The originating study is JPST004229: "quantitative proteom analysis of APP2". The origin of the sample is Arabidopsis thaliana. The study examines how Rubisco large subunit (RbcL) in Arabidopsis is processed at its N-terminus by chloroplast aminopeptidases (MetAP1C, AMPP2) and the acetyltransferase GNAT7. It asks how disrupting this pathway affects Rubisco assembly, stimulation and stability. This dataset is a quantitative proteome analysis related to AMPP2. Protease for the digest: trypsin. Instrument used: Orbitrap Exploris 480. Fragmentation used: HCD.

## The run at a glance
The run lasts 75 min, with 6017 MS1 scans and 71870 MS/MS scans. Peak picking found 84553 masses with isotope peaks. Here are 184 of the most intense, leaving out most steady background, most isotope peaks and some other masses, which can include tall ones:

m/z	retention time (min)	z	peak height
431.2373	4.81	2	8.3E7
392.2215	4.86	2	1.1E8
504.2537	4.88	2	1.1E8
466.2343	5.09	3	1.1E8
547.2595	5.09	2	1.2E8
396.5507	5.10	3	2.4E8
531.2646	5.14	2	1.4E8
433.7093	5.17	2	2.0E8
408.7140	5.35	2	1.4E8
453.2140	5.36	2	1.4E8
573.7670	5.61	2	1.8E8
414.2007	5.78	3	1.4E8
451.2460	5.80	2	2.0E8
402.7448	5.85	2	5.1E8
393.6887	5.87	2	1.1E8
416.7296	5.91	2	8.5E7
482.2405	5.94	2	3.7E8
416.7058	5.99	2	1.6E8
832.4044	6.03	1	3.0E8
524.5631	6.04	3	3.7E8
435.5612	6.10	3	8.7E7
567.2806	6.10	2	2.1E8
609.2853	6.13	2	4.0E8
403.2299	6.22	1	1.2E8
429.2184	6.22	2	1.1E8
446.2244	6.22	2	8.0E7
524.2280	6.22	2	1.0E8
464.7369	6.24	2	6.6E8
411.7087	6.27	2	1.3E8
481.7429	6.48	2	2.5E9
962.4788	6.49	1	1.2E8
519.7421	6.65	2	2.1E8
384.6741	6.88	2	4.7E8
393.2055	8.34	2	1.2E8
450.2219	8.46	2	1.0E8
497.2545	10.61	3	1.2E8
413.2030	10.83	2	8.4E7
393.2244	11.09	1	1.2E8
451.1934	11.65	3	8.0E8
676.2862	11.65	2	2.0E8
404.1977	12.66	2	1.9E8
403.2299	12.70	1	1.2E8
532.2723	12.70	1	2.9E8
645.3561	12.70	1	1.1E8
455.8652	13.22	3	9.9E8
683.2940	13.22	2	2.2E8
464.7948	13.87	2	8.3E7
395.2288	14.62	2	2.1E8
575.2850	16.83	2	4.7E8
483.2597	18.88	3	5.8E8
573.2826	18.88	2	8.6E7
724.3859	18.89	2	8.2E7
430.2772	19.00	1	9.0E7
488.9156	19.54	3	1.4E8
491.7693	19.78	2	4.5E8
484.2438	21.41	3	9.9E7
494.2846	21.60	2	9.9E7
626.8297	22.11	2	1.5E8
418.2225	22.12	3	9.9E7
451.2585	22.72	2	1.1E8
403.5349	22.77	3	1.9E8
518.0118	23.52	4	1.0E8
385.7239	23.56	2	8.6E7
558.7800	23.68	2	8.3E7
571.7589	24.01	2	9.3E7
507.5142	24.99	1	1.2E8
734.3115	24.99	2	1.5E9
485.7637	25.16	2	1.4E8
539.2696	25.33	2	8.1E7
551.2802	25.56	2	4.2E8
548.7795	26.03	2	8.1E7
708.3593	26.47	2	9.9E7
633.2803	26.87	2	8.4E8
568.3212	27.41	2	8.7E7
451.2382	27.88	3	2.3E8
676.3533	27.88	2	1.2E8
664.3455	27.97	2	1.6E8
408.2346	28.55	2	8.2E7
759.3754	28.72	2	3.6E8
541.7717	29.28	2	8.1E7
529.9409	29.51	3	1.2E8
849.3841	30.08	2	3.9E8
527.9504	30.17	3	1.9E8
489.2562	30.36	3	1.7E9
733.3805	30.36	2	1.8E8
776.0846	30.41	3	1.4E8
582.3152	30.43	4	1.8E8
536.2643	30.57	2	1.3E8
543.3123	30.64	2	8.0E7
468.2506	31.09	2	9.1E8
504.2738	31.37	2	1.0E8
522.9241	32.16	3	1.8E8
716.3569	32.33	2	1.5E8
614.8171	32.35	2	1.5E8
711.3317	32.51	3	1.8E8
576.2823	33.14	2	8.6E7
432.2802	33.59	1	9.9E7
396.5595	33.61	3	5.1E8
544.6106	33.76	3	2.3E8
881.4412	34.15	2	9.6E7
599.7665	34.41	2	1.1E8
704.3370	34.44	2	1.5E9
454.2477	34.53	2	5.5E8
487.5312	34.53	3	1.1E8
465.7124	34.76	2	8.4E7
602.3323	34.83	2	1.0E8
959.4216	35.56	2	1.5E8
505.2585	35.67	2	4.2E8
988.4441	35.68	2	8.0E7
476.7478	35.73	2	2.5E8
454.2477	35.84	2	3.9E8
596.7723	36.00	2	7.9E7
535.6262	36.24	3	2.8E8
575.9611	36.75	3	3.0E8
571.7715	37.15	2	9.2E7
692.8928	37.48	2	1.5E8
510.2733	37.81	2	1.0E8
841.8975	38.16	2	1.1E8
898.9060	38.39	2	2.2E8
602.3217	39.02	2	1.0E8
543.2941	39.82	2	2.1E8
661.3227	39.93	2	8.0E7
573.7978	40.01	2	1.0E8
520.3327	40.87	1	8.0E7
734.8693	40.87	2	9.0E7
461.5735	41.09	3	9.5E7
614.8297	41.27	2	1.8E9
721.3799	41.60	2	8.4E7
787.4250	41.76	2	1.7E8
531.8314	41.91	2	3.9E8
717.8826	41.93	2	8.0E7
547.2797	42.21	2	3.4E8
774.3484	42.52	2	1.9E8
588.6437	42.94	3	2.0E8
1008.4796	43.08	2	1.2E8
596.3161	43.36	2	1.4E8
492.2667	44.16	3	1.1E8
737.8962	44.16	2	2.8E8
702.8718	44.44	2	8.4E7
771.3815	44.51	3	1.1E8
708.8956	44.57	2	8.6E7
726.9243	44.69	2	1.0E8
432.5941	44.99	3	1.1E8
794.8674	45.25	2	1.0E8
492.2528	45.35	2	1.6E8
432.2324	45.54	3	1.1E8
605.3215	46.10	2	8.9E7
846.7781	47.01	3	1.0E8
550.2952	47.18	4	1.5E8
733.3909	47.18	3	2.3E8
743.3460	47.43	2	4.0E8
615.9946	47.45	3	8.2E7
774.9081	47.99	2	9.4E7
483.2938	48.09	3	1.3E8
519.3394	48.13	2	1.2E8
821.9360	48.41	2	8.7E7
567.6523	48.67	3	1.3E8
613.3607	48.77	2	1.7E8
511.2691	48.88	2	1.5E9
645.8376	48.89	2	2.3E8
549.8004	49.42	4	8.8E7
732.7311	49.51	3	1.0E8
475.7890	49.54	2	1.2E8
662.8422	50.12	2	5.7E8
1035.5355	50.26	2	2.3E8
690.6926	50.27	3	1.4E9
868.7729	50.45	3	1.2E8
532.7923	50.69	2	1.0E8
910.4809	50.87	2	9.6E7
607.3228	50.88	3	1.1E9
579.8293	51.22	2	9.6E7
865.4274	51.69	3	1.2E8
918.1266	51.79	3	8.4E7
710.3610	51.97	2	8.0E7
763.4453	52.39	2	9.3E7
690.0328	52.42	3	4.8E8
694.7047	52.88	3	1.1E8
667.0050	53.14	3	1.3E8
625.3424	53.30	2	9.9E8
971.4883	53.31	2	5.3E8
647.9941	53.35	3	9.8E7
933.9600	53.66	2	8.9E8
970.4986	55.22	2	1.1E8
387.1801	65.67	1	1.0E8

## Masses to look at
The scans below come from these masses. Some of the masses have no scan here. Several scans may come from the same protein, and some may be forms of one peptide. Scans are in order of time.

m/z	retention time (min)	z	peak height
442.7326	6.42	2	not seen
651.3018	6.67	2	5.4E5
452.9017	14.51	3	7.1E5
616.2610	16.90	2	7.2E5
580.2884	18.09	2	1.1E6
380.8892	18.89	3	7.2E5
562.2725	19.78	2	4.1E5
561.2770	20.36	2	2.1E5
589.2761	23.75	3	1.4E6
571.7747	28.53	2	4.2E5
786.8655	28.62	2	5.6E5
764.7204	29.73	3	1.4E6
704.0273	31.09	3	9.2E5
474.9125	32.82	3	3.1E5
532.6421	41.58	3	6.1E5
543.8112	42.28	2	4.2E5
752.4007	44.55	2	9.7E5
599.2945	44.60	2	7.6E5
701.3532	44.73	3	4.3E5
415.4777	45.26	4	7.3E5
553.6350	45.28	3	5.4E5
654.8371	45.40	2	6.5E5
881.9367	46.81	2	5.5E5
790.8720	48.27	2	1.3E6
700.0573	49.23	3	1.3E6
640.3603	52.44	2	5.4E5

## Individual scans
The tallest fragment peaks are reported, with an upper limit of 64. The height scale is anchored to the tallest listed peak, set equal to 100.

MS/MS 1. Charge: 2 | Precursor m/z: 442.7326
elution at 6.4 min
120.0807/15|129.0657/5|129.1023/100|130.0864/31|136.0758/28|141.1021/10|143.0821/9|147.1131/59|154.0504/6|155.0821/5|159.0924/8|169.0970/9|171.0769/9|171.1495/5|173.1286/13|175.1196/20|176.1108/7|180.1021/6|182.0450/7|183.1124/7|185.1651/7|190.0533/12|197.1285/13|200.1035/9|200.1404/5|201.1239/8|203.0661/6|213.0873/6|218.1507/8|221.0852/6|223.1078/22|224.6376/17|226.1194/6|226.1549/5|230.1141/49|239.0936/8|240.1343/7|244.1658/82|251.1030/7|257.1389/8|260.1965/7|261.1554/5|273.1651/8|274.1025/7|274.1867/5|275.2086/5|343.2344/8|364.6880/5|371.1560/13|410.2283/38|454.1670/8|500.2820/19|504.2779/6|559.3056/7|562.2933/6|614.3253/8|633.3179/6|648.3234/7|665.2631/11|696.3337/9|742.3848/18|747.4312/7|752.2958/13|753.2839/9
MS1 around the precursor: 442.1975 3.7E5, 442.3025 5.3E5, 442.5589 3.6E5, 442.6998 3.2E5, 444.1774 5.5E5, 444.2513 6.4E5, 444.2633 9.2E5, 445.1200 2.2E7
Top hit: AAGANPEVR, probability 0.90
From: Amine oxidase [copper-containing] zeta, peroxisomal (CuAOzeta, Q8L866)
Fragment matches:
m/z 143.08: b2
m/z 175.12: y1
m/z 200.10: b3
m/z 274.19: y2
m/z 500.28: y4
m/z 614.33: y5
m/z 742.38: y7

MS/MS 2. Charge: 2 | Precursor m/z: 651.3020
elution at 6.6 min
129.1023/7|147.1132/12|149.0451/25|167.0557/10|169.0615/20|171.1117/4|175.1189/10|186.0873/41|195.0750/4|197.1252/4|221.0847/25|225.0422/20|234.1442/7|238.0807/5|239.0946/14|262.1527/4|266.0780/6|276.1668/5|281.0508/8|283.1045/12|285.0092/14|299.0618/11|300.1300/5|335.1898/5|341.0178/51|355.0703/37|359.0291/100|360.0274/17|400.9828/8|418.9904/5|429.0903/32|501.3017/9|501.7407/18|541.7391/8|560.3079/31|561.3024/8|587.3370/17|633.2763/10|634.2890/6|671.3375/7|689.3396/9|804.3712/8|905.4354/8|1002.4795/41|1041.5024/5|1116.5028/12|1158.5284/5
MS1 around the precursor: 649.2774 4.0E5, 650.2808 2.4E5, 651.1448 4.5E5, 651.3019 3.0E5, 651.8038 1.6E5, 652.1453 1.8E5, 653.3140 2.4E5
Top hit: GQNPTDEPQTSK, probability 0.99
From: Uncharacterized protein At2g46100 (O82358)
Fragment matches:
m/z 129.10: y1-H2O
m/z 147.11: y1
m/z 169.06: b2-NH3
m/z 186.09: b2
m/z 234.14: y2
m/z 283.10: b3-NH3
m/z 300.13: b3
m/z 335.19: y3
m/z 501.74: y9++
m/z 560.31: y5
m/z 671.34: y6-H2O
m/z 689.34: y6
m/z 804.37: y7
m/z 905.44: y8
m/z 1002.48: y9
m/z 1116.50: y10

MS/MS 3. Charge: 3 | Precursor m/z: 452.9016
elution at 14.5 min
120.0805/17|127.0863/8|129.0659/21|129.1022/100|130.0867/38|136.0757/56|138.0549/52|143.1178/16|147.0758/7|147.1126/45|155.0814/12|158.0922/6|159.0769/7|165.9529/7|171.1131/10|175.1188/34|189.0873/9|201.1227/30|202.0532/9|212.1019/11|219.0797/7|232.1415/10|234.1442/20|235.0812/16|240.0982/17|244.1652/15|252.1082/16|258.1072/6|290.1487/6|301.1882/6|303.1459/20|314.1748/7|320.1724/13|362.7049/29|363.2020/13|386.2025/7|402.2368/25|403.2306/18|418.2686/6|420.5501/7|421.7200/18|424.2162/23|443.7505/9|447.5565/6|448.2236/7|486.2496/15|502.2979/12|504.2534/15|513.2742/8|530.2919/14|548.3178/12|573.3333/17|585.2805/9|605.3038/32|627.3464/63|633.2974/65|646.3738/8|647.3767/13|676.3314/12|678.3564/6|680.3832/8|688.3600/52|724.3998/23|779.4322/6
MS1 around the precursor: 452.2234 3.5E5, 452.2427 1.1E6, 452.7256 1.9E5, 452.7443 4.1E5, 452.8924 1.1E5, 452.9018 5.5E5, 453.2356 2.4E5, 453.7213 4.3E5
Top hit: YRPSEPPQTGPK, probability 0.99
From: Serine--tRNA ligase, chloroplastic/mitochondrial (OVA7, Q8RWT8)
Fragment matches:
m/z 129.10: y1-H2O
m/z 130.09: y1-NH3
m/z 136.08: imm(Y)
m/z 147.11: y1
m/z 244.17: y2
m/z 301.19: y3
m/z 303.15: b2-NH3
m/z 314.17: y6++
m/z 320.17: b2
m/z 362.70: y7++
m/z 402.24: y4
m/z 424.22: int PPQT
m/z 486.25: b4-H2O
m/z 504.25: b4
m/z 513.27: y5-NH3
m/z 530.29: y5
m/z 605.30: a5
m/z 627.35: y6
m/z 633.30: b5
m/z 724.40: y7

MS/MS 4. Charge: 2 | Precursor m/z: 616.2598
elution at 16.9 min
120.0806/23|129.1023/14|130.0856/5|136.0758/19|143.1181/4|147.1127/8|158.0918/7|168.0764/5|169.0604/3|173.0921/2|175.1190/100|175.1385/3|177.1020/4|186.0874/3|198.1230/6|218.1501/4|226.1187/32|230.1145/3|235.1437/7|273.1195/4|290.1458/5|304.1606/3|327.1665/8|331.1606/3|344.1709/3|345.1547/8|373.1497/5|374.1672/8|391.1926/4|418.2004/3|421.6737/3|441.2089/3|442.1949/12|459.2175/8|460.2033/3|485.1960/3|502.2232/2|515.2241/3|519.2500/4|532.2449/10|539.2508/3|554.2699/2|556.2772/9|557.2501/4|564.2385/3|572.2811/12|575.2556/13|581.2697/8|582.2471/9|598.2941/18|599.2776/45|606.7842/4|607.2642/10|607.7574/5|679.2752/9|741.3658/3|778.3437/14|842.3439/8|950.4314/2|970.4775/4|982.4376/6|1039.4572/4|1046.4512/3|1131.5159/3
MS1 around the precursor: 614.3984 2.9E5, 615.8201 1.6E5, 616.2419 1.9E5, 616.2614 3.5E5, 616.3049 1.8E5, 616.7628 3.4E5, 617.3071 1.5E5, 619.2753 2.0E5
Top hit: QGGFYM(ox)NNER, probability 0.99
From: Tyrosine--tRNA ligase, chloroplastic/mitochondrial (EMB2768, Q9M876)
Fragment matches:
m/z 120.08: imm(F)
m/z 136.08: imm(Y)
m/z 158.09: a2
m/z 168.08: b2-H2O
m/z 169.06: b2-NH3
m/z 175.12: y1
m/z 186.09: b2
m/z 304.16: y2
m/z 373.15: b4-NH3
m/z 418.20: y3
m/z 421.67: y6++
m/z 515.22: y4-NH3
m/z 532.24: y4
m/z 607.26: parent-H2O++
m/z 607.76: parent-NH3++
m/z 679.28: y5
m/z 778.34: y6-CH4SO
m/z 842.34: y6
m/z 982.44: y8-CH4SO
m/z 1039.46: y9-CH4SO
m/z 1046.45: y8

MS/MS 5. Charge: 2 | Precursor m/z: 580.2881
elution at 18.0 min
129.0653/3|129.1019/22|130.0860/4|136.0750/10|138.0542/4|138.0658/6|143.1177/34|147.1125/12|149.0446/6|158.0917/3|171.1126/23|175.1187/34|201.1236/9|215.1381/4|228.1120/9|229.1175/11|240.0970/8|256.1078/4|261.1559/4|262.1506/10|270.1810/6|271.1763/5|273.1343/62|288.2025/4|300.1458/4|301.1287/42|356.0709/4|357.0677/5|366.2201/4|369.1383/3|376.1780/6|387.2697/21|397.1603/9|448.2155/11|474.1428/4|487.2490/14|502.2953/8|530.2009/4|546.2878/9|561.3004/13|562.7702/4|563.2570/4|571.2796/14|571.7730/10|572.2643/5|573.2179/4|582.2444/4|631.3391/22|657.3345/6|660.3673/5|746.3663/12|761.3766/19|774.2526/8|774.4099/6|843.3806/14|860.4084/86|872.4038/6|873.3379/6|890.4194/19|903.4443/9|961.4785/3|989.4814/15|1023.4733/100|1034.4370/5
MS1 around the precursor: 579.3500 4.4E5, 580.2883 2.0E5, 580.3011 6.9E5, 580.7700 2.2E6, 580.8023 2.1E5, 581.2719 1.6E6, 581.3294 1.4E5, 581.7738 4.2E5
Top hit: QQENVLGESR, probability 0.99
From: Tubulin-folding cofactor A (TFCA, O04350)
Fragment matches:
m/z 158.09: y1-NH3
m/z 175.12: y1
m/z 240.10: b2-NH3
m/z 262.15: y2
m/z 369.14: b3-NH3
m/z 448.22: y4
m/z 561.30: y5
m/z 571.28: parent-H2O++
m/z 571.77: parent-NH3++
m/z 660.37: y6
m/z 774.41: y7
m/z 903.44: y8
Likely interfering peptide: HYNDEDVIR (2+, m/z 580.77): y2 288.20, b2 301.13, y3 387.27, y4 502.30, b4 530.20, y5 631.34, y6 746.37, y7 860.41, b7 873.34, y8 1023.47

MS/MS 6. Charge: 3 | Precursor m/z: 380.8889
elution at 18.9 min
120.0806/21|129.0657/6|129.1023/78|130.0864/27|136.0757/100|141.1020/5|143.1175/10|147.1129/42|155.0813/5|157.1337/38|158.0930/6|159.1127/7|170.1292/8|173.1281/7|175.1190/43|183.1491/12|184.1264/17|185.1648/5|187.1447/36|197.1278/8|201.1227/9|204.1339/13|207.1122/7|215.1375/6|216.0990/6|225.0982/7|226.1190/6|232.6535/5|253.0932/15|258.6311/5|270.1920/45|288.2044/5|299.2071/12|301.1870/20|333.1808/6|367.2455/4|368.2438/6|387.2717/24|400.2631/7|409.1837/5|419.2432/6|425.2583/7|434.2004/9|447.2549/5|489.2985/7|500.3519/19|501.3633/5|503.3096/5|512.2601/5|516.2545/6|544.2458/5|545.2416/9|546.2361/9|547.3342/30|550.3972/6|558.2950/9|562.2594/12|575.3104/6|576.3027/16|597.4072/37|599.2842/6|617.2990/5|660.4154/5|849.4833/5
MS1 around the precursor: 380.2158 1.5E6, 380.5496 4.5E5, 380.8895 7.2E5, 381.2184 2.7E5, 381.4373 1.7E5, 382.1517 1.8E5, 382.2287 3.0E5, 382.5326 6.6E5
Top hit: YKDHPLIVR, probability 0.99
From: Bifunctional aspartokinase/homoserine dehydrogenase 2, chloroplastic (AKHSDH2, O81852)
Fragment matches:
m/z 136.08: imm(Y)
m/z 158.09: y1-NH3
m/z 175.12: y1
m/z 299.21: y5++
m/z 387.27: y3
m/z 489.30: y8++
m/z 500.35: y4
m/z 516.25: a4
m/z 544.25: b4
m/z 597.41: y5
m/z 849.48: y7

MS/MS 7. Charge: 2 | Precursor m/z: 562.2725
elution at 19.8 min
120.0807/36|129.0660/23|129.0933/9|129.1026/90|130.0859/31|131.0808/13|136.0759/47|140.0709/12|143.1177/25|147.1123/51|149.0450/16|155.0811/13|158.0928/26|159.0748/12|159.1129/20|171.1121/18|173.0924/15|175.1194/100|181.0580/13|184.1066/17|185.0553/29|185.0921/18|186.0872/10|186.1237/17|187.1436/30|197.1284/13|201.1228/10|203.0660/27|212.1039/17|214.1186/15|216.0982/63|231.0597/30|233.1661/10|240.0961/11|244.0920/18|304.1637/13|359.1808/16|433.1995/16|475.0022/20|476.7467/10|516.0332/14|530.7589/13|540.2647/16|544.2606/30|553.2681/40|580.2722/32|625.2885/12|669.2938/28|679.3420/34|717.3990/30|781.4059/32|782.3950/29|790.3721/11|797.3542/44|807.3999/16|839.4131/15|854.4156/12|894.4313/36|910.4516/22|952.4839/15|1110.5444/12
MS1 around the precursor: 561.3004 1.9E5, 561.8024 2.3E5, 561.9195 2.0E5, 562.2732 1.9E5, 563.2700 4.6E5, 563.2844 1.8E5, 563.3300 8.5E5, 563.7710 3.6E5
Top hit: QTSQVFEER, probability 0.99
From: Peptide-N(4)-(N-acetyl-beta-glucosaminyl)asparagine amidase (PNG1, Q9FGY9)
Fragment matches:
m/z 120.08: imm(F)
m/z 158.09: y1-NH3
m/z 175.12: y1
m/z 212.10: b2-H2O
m/z 304.16: y2
m/z 433.20: y3
m/z 553.27: parent-H2O++
m/z 580.27: y4
m/z 679.34: y5
m/z 790.37: y6-NH3
m/z 807.40: y6
m/z 894.43: y7

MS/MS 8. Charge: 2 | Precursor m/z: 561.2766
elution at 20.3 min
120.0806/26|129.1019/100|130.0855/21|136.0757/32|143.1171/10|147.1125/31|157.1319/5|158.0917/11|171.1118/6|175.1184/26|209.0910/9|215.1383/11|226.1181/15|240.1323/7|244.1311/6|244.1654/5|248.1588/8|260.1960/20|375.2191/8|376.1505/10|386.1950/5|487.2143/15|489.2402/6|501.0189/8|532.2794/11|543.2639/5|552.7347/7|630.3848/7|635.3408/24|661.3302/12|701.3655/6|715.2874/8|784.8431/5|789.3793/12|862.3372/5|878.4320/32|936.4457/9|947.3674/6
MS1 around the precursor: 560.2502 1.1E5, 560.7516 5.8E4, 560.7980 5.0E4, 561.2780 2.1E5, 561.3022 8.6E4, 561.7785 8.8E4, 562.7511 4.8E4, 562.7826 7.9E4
Top hit: DKGADPYDLK, probability 0.99
From: Tubulin-folding cofactor A (TFCA, O04350)
Fragment matches:
m/z 129.10: y1-H2O
m/z 130.09: y1-NH3
m/z 136.08: imm(Y)
m/z 147.11: y1
m/z 226.12: b2-H2O
m/z 244.13: b2
m/z 260.20: y2
m/z 375.22: y3
m/z 376.15: int DPY
m/z 487.21: b5
m/z 635.34: y5
m/z 878.43: y8

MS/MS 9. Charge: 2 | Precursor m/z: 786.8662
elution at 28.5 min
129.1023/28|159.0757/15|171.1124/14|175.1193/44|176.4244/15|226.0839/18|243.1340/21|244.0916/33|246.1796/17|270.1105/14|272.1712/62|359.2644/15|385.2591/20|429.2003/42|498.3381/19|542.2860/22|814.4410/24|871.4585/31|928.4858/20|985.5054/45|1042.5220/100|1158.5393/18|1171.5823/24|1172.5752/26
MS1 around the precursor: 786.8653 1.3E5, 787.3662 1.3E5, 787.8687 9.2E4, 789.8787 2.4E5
Top hit: ASENEGGGGGGSDLLPR, probability 0.99
From: hypothetical protein (AT9943_LOCUS21824, A0A7G2FLN6)
Fragment matches:
m/z 159.08: b2
m/z 175.12: y1
m/z 226.08: int EN-H2O
m/z 244.09: int EN
m/z 270.11: b3-H2O
m/z 272.17: y2
m/z 385.26: y3
m/z 498.34: y4
m/z 814.44: y8
m/z 871.46: y9
m/z 928.49: y10
m/z 985.51: y11
m/z 1042.52: y12
m/z 1171.58: y13

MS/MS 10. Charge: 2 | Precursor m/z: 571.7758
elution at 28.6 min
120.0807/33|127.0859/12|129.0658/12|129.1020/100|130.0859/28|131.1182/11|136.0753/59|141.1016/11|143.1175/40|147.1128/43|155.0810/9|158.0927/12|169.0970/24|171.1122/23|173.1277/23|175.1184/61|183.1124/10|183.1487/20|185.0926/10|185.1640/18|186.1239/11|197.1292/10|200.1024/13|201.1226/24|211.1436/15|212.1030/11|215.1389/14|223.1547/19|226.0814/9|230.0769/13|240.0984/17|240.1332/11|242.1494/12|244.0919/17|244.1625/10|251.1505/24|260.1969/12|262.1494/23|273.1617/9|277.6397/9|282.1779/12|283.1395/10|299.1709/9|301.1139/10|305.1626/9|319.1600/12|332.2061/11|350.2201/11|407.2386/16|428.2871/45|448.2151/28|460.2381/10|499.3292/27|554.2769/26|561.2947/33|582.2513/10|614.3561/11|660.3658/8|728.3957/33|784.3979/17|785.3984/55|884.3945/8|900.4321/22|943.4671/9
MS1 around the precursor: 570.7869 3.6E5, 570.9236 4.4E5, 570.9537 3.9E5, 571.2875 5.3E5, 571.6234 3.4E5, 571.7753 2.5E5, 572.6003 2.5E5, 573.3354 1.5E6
Compared with scan 5, the neutral mass is about 17.02 Da lighter. Recurring here: scan 5's y1, y2, y4, y5 and y6.
Top hit: (pyro)-QQENVLGESR, probability 0.99
From: Tubulin-folding cofactor A (TFCA, O04350)
Fragment matches:
m/z 158.09: y1-NH3
m/z 175.12: y1
m/z 212.10: a2
m/z 240.10: b2
m/z 262.15: y2
m/z 448.22: y4
m/z 561.29: y5
m/z 582.25: b5
m/z 660.37: y6
Likely interfering peptide: HIVGM(ox)TGDGVNDAPALK (3+, m/z 570.95): y1 147.11, b2 251.15, y2 260.20, b3 350.22, b4 407.24, y4 428.29, b5 554.28, y7 728.40, b9 884.39

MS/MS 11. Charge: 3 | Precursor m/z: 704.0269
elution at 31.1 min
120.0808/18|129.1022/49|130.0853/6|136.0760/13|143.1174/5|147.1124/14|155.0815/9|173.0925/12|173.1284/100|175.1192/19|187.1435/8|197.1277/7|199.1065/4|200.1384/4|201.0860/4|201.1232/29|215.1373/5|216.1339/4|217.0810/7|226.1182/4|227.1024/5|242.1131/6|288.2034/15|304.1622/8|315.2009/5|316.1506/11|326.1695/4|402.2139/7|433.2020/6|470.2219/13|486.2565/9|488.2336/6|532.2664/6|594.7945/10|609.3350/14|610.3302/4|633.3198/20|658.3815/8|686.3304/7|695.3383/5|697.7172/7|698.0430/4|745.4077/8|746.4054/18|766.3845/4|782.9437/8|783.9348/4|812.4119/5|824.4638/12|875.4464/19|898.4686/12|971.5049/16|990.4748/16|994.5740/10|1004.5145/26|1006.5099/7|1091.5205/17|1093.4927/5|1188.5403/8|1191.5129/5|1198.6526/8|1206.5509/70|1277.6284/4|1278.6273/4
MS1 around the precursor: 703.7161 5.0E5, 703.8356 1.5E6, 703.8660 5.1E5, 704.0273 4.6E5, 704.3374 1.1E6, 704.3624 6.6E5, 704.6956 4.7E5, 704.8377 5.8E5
Top hit: KLGDPTATNPGSPESPVEVSK, probability 0.90
From: hypothetical protein (AT9943_LOCUS13791, A0A7G2EVJ2)
Fragment matches:
m/z 129.10: y1-H2O
m/z 130.09: y1-NH3
m/z 147.11: y1
m/z 199.11: b4-NH3++
m/z 216.13: y2-H2O
m/z 315.20: y3-H2O
m/z 486.26: y9++
m/z 658.38: y6
m/z 745.41: y7
m/z 766.38: b16-H2O++
m/z 898.47: b9
m/z 971.50: y9
Likely interfering peptide: TVDTDELTVEER (2+, m/z 703.84): y1 175.12, b2 201.12, y2 304.16, b3 316.15, y3 433.20, y5 633.32, y6 746.41, y7 875.45, y8 990.47, y9 1091.52, y10 1206.55

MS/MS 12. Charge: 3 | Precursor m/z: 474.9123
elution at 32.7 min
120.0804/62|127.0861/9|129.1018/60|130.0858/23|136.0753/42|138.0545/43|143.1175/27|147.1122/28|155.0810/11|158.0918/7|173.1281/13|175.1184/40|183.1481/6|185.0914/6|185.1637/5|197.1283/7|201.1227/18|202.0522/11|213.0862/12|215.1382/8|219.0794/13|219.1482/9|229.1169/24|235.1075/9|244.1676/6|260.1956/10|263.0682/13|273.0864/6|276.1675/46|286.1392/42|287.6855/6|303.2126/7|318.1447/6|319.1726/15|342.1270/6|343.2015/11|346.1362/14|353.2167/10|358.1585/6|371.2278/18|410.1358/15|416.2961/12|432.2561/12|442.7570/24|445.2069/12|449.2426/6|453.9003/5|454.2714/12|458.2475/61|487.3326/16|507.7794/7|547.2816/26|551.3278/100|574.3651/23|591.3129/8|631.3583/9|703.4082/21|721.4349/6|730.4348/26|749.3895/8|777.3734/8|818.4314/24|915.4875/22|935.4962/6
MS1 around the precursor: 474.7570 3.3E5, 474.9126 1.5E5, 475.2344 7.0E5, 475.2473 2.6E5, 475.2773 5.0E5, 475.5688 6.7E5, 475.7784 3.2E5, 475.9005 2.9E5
Top hit: KFESVEGVDIGSR, probability 0.95
From: Carbon catabolite repressor protein 4 homolog 4 (CCR4-4, A8MS41)
Fragment matches:
m/z 120.08: imm(F)
m/z 158.09: y1-NH3
m/z 175.12: y1
m/z 276.17: b2
m/z 319.17: y3
m/z 432.26: y4
m/z 547.28: y5
m/z 591.31: b5
m/z 777.37: b7

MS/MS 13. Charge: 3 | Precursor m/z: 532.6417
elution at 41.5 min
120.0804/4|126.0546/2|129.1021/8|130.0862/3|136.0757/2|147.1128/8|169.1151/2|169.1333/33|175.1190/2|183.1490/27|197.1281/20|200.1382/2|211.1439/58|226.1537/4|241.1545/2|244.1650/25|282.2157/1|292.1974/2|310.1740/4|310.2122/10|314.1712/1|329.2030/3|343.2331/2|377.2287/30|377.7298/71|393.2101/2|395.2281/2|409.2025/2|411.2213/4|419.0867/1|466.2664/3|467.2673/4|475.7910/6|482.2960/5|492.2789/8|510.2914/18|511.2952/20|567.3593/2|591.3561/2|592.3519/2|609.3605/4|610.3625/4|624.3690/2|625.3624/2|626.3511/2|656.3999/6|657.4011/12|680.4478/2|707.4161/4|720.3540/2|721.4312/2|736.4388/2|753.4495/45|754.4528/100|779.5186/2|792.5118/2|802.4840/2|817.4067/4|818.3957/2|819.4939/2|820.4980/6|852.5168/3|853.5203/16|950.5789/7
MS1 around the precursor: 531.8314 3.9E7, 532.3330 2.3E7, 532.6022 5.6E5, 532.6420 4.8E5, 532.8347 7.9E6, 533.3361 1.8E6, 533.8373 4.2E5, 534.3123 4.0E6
Top hit: unassigned

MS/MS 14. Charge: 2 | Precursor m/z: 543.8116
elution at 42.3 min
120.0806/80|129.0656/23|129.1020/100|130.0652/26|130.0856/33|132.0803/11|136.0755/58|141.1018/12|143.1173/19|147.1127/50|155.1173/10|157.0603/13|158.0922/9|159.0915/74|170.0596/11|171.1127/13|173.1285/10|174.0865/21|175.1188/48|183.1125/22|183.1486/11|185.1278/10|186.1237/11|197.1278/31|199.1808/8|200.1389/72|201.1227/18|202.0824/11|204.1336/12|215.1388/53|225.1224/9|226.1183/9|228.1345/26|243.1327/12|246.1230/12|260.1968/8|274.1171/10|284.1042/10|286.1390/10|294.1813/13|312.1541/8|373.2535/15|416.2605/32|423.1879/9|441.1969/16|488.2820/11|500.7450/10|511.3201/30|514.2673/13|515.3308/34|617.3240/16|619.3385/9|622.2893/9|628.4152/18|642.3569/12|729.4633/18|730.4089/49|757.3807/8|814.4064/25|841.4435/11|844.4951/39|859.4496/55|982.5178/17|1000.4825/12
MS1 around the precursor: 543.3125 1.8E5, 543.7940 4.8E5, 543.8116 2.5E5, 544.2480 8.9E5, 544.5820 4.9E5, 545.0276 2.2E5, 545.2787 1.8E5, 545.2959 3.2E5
Top hit: EIDTLVGIAR, probability 0.99
From: LysM domain-containing GPI-anchored protein 1 (LYM1, Q93ZH0)
Fragment matches:
m/z 158.09: y1-NH3
m/z 175.12: y1
m/z 215.14: a2
m/z 225.12: b2-H2O
m/z 243.13: b2
m/z 416.26: y4
m/z 441.20: b4-H2O
m/z 515.33: y5
m/z 628.42: y6
m/z 729.46: y7
m/z 844.50: y8
Likely interfering peptide: NLELEDVVR (2+, m/z 543.79): b2 228.13, y3 373.25, y4 488.28, y5 617.32, y6 730.41, y7 859.45

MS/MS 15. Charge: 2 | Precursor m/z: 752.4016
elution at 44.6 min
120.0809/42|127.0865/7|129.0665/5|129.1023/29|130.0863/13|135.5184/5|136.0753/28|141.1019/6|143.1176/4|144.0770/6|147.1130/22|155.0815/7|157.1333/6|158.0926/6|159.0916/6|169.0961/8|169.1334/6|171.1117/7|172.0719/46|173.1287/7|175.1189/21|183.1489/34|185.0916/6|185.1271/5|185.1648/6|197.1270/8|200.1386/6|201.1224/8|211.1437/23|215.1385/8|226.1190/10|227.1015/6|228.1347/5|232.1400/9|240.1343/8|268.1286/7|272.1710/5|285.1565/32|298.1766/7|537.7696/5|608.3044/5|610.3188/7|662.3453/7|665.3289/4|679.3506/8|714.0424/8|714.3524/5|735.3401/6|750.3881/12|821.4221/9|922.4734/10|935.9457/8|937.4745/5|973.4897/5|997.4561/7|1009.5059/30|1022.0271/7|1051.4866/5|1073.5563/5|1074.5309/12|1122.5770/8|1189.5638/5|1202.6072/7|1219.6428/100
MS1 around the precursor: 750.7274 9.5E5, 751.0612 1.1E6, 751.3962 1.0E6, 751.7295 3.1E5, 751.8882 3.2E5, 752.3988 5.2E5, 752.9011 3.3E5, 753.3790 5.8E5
Top hit: NGIPLSTAAAANFTR, probability 0.99
From: Proteasome subunit beta type-2-B (PBD2, O24633)
Fragment matches:
m/z 120.08: imm(F)
m/z 143.12: int GI-CO
m/z 144.08: a2
m/z 158.09: y1-NH3
m/z 171.11: int GI
m/z 172.07: b2
m/z 173.13: int LS-CO
m/z 175.12: y1
m/z 183.15: int IP-CO
m/z 201.12: int LS
m/z 211.14: int IP
m/z 268.13: b3-NH3
m/z 285.16: b3
m/z 298.18: int PLS
m/z 610.32: y12++
m/z 679.35: y6
m/z 750.39: y7
m/z 821.42: y8
m/z 922.47: y9
m/z 1009.51: y10
m/z 1122.58: y11
m/z 1202.61: y12-NH3
m/z 1219.64: y12

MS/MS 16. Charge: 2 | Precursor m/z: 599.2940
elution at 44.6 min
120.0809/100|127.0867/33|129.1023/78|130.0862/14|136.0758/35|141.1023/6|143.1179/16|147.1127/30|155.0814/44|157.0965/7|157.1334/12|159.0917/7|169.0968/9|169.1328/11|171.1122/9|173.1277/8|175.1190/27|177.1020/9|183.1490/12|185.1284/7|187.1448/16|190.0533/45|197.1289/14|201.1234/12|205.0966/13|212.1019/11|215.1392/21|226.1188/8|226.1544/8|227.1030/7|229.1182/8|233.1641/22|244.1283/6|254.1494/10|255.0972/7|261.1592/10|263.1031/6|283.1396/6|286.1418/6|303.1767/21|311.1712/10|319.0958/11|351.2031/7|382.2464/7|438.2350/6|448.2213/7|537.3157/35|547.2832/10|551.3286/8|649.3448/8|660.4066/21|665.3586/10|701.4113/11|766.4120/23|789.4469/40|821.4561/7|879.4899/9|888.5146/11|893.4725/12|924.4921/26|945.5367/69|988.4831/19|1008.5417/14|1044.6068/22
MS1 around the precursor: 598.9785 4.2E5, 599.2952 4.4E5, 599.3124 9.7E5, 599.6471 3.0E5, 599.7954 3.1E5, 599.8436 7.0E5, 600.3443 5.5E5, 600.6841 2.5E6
Top hit: (ac)-M(ox)EITLNSGFK, probability 0.99
From: Putative NADPH dependent mannose 6-phosphate reductase (Q8LBG6)
Fragment matches:
m/z 120.08: imm(F)
m/z 129.10: y1-H2O
m/z 130.09: y1-NH3
m/z 147.11: y1
m/z 190.05: b1
m/z 255.10: b2-CH4SO
m/z 319.10: b2
m/z 351.20: y3
m/z 438.24: y4
m/z 665.36: y6
m/z 766.41: y7
m/z 879.49: y8
m/z 1008.54: y9
Likely interfering peptide: GPVGVEGLLTTR (2+, m/z 599.84): b2 155.08, y1 175.12, b3 254.15, b4 311.17, y6 660.41, y7 789.45, y8 888.51, y9 945.54, y10 1044.61

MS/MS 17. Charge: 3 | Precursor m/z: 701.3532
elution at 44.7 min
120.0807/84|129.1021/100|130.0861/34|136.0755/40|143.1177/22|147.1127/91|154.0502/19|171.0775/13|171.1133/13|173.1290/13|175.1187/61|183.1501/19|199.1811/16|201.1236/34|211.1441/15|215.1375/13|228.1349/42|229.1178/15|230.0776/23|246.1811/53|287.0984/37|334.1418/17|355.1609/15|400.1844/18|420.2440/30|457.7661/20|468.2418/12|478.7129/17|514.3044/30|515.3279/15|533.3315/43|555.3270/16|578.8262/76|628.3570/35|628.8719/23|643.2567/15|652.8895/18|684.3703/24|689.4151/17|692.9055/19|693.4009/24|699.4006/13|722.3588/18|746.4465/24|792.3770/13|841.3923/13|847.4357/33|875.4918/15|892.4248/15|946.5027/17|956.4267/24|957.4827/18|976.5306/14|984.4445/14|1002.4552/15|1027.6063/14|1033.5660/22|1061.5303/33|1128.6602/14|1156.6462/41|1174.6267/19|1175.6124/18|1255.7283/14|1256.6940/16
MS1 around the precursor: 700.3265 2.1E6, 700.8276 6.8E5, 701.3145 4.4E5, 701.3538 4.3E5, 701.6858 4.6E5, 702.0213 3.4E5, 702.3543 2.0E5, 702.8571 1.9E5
Top hit: SM(ox)GVDHVVDLGTENVISSVK, probability 0.99
From: hypothetical protein (AT9943_LOCUS13791, A0A7G2EVJ2)
Fragment matches:
m/z 129.10: y1-H2O
m/z 130.09: y1-NH3
m/z 147.11: y1
m/z 171.08: b2-CH4SO
m/z 246.18: y2
m/z 420.24: y4
m/z 478.71: b9++
m/z 515.33: y5-H2O
m/z 533.33: y5
m/z 643.26: b6
m/z 746.45: y7
m/z 841.39: b8
m/z 847.44: y16-H2O++
m/z 875.49: y8
m/z 892.42: b9-CH4SO
m/z 956.43: b9
m/z 976.53: y9
m/z 1033.57: y10

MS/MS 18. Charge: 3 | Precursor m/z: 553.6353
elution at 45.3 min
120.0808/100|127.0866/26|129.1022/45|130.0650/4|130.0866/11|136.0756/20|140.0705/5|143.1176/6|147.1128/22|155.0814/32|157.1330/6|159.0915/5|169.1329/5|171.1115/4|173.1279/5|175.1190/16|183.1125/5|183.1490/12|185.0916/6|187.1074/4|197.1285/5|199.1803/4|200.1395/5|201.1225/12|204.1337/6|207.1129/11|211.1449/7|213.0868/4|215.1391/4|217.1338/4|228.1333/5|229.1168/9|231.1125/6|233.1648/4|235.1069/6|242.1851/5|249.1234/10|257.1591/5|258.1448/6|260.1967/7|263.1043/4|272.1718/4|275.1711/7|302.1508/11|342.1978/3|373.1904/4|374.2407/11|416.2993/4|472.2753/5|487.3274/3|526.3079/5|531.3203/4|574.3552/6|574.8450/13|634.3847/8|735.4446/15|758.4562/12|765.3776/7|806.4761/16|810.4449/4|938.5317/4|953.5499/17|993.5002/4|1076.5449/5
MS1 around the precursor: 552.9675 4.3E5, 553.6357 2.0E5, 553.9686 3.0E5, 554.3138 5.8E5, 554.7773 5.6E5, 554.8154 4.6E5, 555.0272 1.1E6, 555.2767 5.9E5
Top hit: EFSFPIKDHLQLGK, probability 0.90
From: Serine--tRNA ligase, chloroplastic/mitochondrial (OVA7, Q8RWT8)
Fragment matches:
m/z 120.08: imm(F)
m/z 129.10: y1-H2O
m/z 130.09: y1-NH3
m/z 147.11: y1
m/z 187.11: y2-NH3
m/z 204.13: y2
m/z 249.12: a2
m/z 526.31: y9++
m/z 574.85: y10++
m/z 810.44: y7
m/z 938.53: y8

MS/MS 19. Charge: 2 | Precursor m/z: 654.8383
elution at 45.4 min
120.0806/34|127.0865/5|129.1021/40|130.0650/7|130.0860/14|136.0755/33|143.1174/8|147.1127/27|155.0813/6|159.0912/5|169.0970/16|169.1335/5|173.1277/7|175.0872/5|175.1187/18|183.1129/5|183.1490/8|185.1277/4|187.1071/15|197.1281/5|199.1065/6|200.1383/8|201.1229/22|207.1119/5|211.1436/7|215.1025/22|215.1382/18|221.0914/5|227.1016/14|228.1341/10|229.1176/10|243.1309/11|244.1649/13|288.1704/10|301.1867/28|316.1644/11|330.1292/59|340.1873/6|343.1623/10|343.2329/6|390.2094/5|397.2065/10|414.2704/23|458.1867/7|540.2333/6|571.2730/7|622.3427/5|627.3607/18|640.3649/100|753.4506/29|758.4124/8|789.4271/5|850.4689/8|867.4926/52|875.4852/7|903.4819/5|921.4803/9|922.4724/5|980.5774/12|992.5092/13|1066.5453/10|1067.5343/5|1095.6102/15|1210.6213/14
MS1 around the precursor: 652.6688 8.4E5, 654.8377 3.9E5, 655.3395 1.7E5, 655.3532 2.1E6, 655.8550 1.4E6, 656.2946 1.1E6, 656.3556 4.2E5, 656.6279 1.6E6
Top hit: IEYNDLVDSIK, probability 0.90
From: Carbon catabolite repressor protein 4 homolog 4 (CCR4-4, A8MS41)
Fragment matches:
m/z 129.10: y1-H2O
m/z 130.09: y1-NH3
m/z 136.08: imm(Y)
m/z 147.11: y1
m/z 215.14: a2
m/z 243.13: b2
m/z 789.43: y7
m/z 903.48: y8
m/z 1066.55: y9
Likely interfering peptide: VDDLNLPEIGPK (2+, m/z 655.35): b2 215.10, y2 244.16, y3 301.19, b3 330.13, y4 414.27, y6 640.36, y7 753.45, y8 867.49, y9 980.58, y10 1095.61

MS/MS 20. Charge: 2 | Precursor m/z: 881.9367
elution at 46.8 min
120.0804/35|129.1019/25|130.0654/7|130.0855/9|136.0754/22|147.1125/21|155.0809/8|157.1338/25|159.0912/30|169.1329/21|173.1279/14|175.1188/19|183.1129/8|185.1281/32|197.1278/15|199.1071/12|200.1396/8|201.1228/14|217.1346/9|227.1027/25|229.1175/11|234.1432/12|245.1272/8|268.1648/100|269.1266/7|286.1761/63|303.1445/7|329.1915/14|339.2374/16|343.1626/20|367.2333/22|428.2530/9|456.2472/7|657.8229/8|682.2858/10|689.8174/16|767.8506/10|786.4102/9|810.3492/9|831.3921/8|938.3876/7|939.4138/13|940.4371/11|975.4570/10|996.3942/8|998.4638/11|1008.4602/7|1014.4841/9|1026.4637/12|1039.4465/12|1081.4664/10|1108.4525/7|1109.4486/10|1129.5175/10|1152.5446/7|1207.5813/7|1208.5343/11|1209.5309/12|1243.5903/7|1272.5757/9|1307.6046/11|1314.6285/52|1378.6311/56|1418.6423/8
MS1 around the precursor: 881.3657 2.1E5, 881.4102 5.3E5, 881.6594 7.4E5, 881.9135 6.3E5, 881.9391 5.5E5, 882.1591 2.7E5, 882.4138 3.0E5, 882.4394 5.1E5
Top hit: ALTVPELTQQM(ox)WDSK, probability 0.99
From: Tubulin beta-6 chain (TUBB6, P29514)
Fragment matches:
m/z 129.10: y1-H2O
m/z 130.09: y1-NH3
m/z 147.11: y1
m/z 157.13: a2
m/z 159.09: imm(W)
m/z 169.13: int VP-CO
m/z 173.13: int TV-CO
m/z 183.11: int TV-H2O
m/z 185.13: b2
m/z 197.13: int VP
m/z 199.11: int PE-CO
m/z 201.12: int TV
m/z 227.10: int PE
m/z 234.14: y2
m/z 268.16: b3-H2O
m/z 286.18: b3
m/z 367.23: b4-H2O
m/z 657.82: y11-CH4SO++
m/z 682.29: y5
m/z 689.82: y11++
m/z 810.35: y6
m/z 938.39: y7
m/z 975.46: y8-CH4SO
m/z 1039.45: y8
m/z 1152.54: y9
m/z 1314.63: y11-CH4SO
m/z 1378.63: y11

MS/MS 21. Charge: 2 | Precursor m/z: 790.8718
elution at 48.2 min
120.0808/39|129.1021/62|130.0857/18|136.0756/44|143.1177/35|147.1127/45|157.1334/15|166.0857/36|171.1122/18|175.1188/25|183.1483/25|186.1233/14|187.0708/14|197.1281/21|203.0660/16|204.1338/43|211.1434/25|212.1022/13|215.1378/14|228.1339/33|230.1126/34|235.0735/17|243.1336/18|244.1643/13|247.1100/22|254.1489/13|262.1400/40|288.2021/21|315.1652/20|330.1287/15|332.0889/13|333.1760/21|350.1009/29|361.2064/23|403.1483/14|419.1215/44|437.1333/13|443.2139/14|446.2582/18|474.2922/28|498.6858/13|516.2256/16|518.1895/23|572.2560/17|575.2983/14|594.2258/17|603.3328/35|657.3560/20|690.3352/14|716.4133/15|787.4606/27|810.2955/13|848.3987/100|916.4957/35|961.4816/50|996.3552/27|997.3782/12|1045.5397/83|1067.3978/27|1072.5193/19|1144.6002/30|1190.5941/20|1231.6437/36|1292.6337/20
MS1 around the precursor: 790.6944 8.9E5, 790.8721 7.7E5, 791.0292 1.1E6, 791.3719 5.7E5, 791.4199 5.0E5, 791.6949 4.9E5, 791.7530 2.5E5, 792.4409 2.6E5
Top hit: SDM(ox)SVEEAIELVDK, probability 0.99
From: Proteasome subunit beta type-2-B (PBD2, O24633) (or a close relative)
Fragment matches:
m/z 129.10: y1-H2O
m/z 130.09: y1-NH3
m/z 147.11: y1
m/z 203.07: b2
m/z 262.14: y2
m/z 330.13: int EEA
m/z 332.09: b3-H2O
m/z 350.10: b3
m/z 361.21: y3
m/z 419.12: b4-H2O
m/z 437.13: b4
m/z 443.21: int EEAI
m/z 474.29: y4
m/z 518.19: b5-H2O
m/z 603.33: y5
m/z 716.41: y6
m/z 787.46: y7
m/z 916.50: y8
m/z 1045.54: y9
m/z 1144.60: y10
m/z 1231.64: y11
Likely interfering peptide: VM(ox)AM(ox)ESEADALTQIGTDELEGK (3+, m/z 790.70): y2 204.13, b2 247.11, y3 333.18, y4 446.26, b5 594.23, b7 810.30, y8 848.40, y9 961.48, b10 1067.40, y11 1190.59

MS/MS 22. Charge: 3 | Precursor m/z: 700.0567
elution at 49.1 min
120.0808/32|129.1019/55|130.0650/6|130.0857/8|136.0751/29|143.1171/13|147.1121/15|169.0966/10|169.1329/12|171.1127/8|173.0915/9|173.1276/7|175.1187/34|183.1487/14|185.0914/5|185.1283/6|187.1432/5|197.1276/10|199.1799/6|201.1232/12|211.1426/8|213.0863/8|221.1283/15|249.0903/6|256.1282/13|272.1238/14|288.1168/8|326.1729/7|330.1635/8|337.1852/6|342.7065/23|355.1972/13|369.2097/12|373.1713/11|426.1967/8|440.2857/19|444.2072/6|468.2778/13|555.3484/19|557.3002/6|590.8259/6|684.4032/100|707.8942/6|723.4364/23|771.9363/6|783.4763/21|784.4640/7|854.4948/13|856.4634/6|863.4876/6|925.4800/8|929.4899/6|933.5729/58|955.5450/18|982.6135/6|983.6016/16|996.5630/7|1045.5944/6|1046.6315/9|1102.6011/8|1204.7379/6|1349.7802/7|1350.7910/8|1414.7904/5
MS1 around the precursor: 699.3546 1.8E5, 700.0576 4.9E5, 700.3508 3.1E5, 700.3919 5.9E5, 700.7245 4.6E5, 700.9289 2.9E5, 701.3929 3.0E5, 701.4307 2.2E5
Top hit: GDVTALKPTIM(ox)TAVPAILDR, probability 0.99
From: Long chain acyl-CoA synthetase 9, chloroplastic (LACS9, Q9CAP8)
Fragment matches:
m/z 175.12: y1
m/z 272.12: b3
m/z 342.71: y6++
m/z 369.21: int TAVP
m/z 373.17: b4
m/z 426.20: b5-H2O
m/z 440.29: int LKPT
m/z 444.21: b5
m/z 557.30: b6
m/z 684.40: y6
m/z 707.89: b14++
m/z 783.48: y7
m/z 854.49: y8
m/z 863.49: y16++
m/z 955.55: y9
m/z 996.56: b10
m/z 1102.60: y10
m/z 1349.78: y13-CH4SO
m/z 1350.79: y13-CH4SO isotope
Likely interfering peptide: VPSALPLPAPPLTK (2+, m/z 700.93): y1 147.11, b2 197.13, b4 355.20, b5 468.28, y5 555.35, y7 723.44, y9 933.57

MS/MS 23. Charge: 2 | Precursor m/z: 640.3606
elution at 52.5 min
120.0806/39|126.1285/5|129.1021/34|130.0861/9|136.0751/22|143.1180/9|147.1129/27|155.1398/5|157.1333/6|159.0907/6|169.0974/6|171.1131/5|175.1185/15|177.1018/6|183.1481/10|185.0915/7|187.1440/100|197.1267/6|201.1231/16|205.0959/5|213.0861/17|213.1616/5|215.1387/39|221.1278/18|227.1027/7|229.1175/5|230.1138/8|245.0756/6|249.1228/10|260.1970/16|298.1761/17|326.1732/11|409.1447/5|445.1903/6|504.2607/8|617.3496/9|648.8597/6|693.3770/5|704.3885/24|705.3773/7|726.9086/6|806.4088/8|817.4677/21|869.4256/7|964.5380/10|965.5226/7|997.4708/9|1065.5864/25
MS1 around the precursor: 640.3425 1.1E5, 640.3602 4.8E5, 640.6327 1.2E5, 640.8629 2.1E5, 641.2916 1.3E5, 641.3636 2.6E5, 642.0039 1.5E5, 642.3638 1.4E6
Top hit: TLTFLSLDEIK, probability 0.99
From: Tyrosine--tRNA ligase, chloroplastic/mitochondrial (EMB2768, Q9M876)
Fragment matches:
m/z 120.08: imm(F)
m/z 129.10: y1-H2O
m/z 130.09: y1-NH3
m/z 147.11: y1
m/z 187.14: a2
m/z 197.13: b2-H2O
m/z 201.12: int LS
m/z 215.14: b2
m/z 221.13: int TF-CO
m/z 229.12: int LD
m/z 245.08: int DE
m/z 249.12: int TF
m/z 260.20: y2
m/z 298.18: b3-H2O
m/z 445.19: int SLDE
m/z 504.26: y4
m/z 617.35: y5
m/z 704.39: y6
m/z 817.47: y7
m/z 964.54: y8
m/z 1065.59: y9

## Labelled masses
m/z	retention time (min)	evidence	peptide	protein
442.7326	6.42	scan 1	AAGANPEVR	CuAOzeta
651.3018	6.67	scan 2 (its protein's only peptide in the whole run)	GQNPTDEPQTSK	Uncharacterized protein At2g46100 (O82358) (rests on one peptide)
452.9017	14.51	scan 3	YRPSEPPQTGPK	OVA7
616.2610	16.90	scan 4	QGGFYM(ox)NNER	EMB2768
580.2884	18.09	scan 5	QQENVLGESR	TFCA
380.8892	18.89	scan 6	YKDHPLIVR	AKHSDH2
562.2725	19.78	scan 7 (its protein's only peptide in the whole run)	QTSQVFEER	PNG1 (rests on one peptide)
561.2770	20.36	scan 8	DKGADPYDLK	TFCA
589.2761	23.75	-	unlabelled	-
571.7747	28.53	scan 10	(pyro)-QQENVLGESR	TFCA
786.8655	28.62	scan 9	ASENEGGGGGGSDLLPR	hypothetical protein (A0A7G2FLN6)
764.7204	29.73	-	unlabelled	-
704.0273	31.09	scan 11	KLGDPTATNPGSPESPVEVSK	hypothetical protein (A0A7G2EVJ2)
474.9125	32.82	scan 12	KFESVEGVDIGSR	CCR4-4
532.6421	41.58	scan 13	unlabelled	-
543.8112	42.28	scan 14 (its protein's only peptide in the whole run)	EIDTLVGIAR	LYM1 (rests on one peptide)
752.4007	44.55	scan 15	NGIPLSTAAAANFTR	PBD2
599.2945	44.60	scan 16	(ac)-M(ox)EITLNSGFK	Putative NADPH dependent mannose 6-phosphate reductase (Q8LBG6)
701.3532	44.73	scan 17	SM(ox)GVDHVVDLGTENVISSVK	hypothetical protein (A0A7G2EVJ2)
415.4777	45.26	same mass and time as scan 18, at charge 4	EFSFPIKDHLQLGK	OVA7
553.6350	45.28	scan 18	EFSFPIKDHLQLGK	OVA7
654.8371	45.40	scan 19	IEYNDLVDSIK	CCR4-4
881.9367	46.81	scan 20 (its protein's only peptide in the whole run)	ALTVPELTQQM(ox)WDSK	TUBB6 (rests on one peptide)
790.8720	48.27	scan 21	SDM(ox)SVEEAIELVDK	PBD2 (or a close relative)
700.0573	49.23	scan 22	GDVTALKPTIM(ox)TAVPAILDR	LACS9
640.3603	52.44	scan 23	TLTFLSLDEIK	EMB2768

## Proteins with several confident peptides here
- Scans 3 and 18: 2 peptides of Serine--tRNA ligase, chloroplastic/mitochondrial (OVA7, Q8RWT8). These scans cover residues 206-219 and 442-453 of its 514 residues.
- Scans 4 and 23: 2 peptides of Tyrosine--tRNA ligase, chloroplastic/mitochondrial (EMB2768, Q9M876). These scans cover residues 357-367 and 468-477 of its 511 residues.
- Scans 5, 8 and 10: 2 peptides of Tubulin-folding cofactor A (TFCA, O04350). These scans cover residues 40-59 of its 113 residues.
- Scans 11 and 17: 2 peptides of hypothetical protein (AT9943_LOCUS13791, A0A7G2EVJ2). These scans cover residues 8-28 and 193-212 of its 348 residues.
- Scans 12 and 19: 2 peptides of Carbon catabolite repressor protein 4 homolog 4 (CCR4-4, A8MS41). These scans cover residues 38-50 and 193-203 of its 417 residues.
- Scans 15 and 21: 2 peptides of Proteasome subunit beta type-2-B (PBD2, O24633). These scans cover residues 71-85 and 148-161 of its 199 residues. 1 of the peptides could also come from a close relative.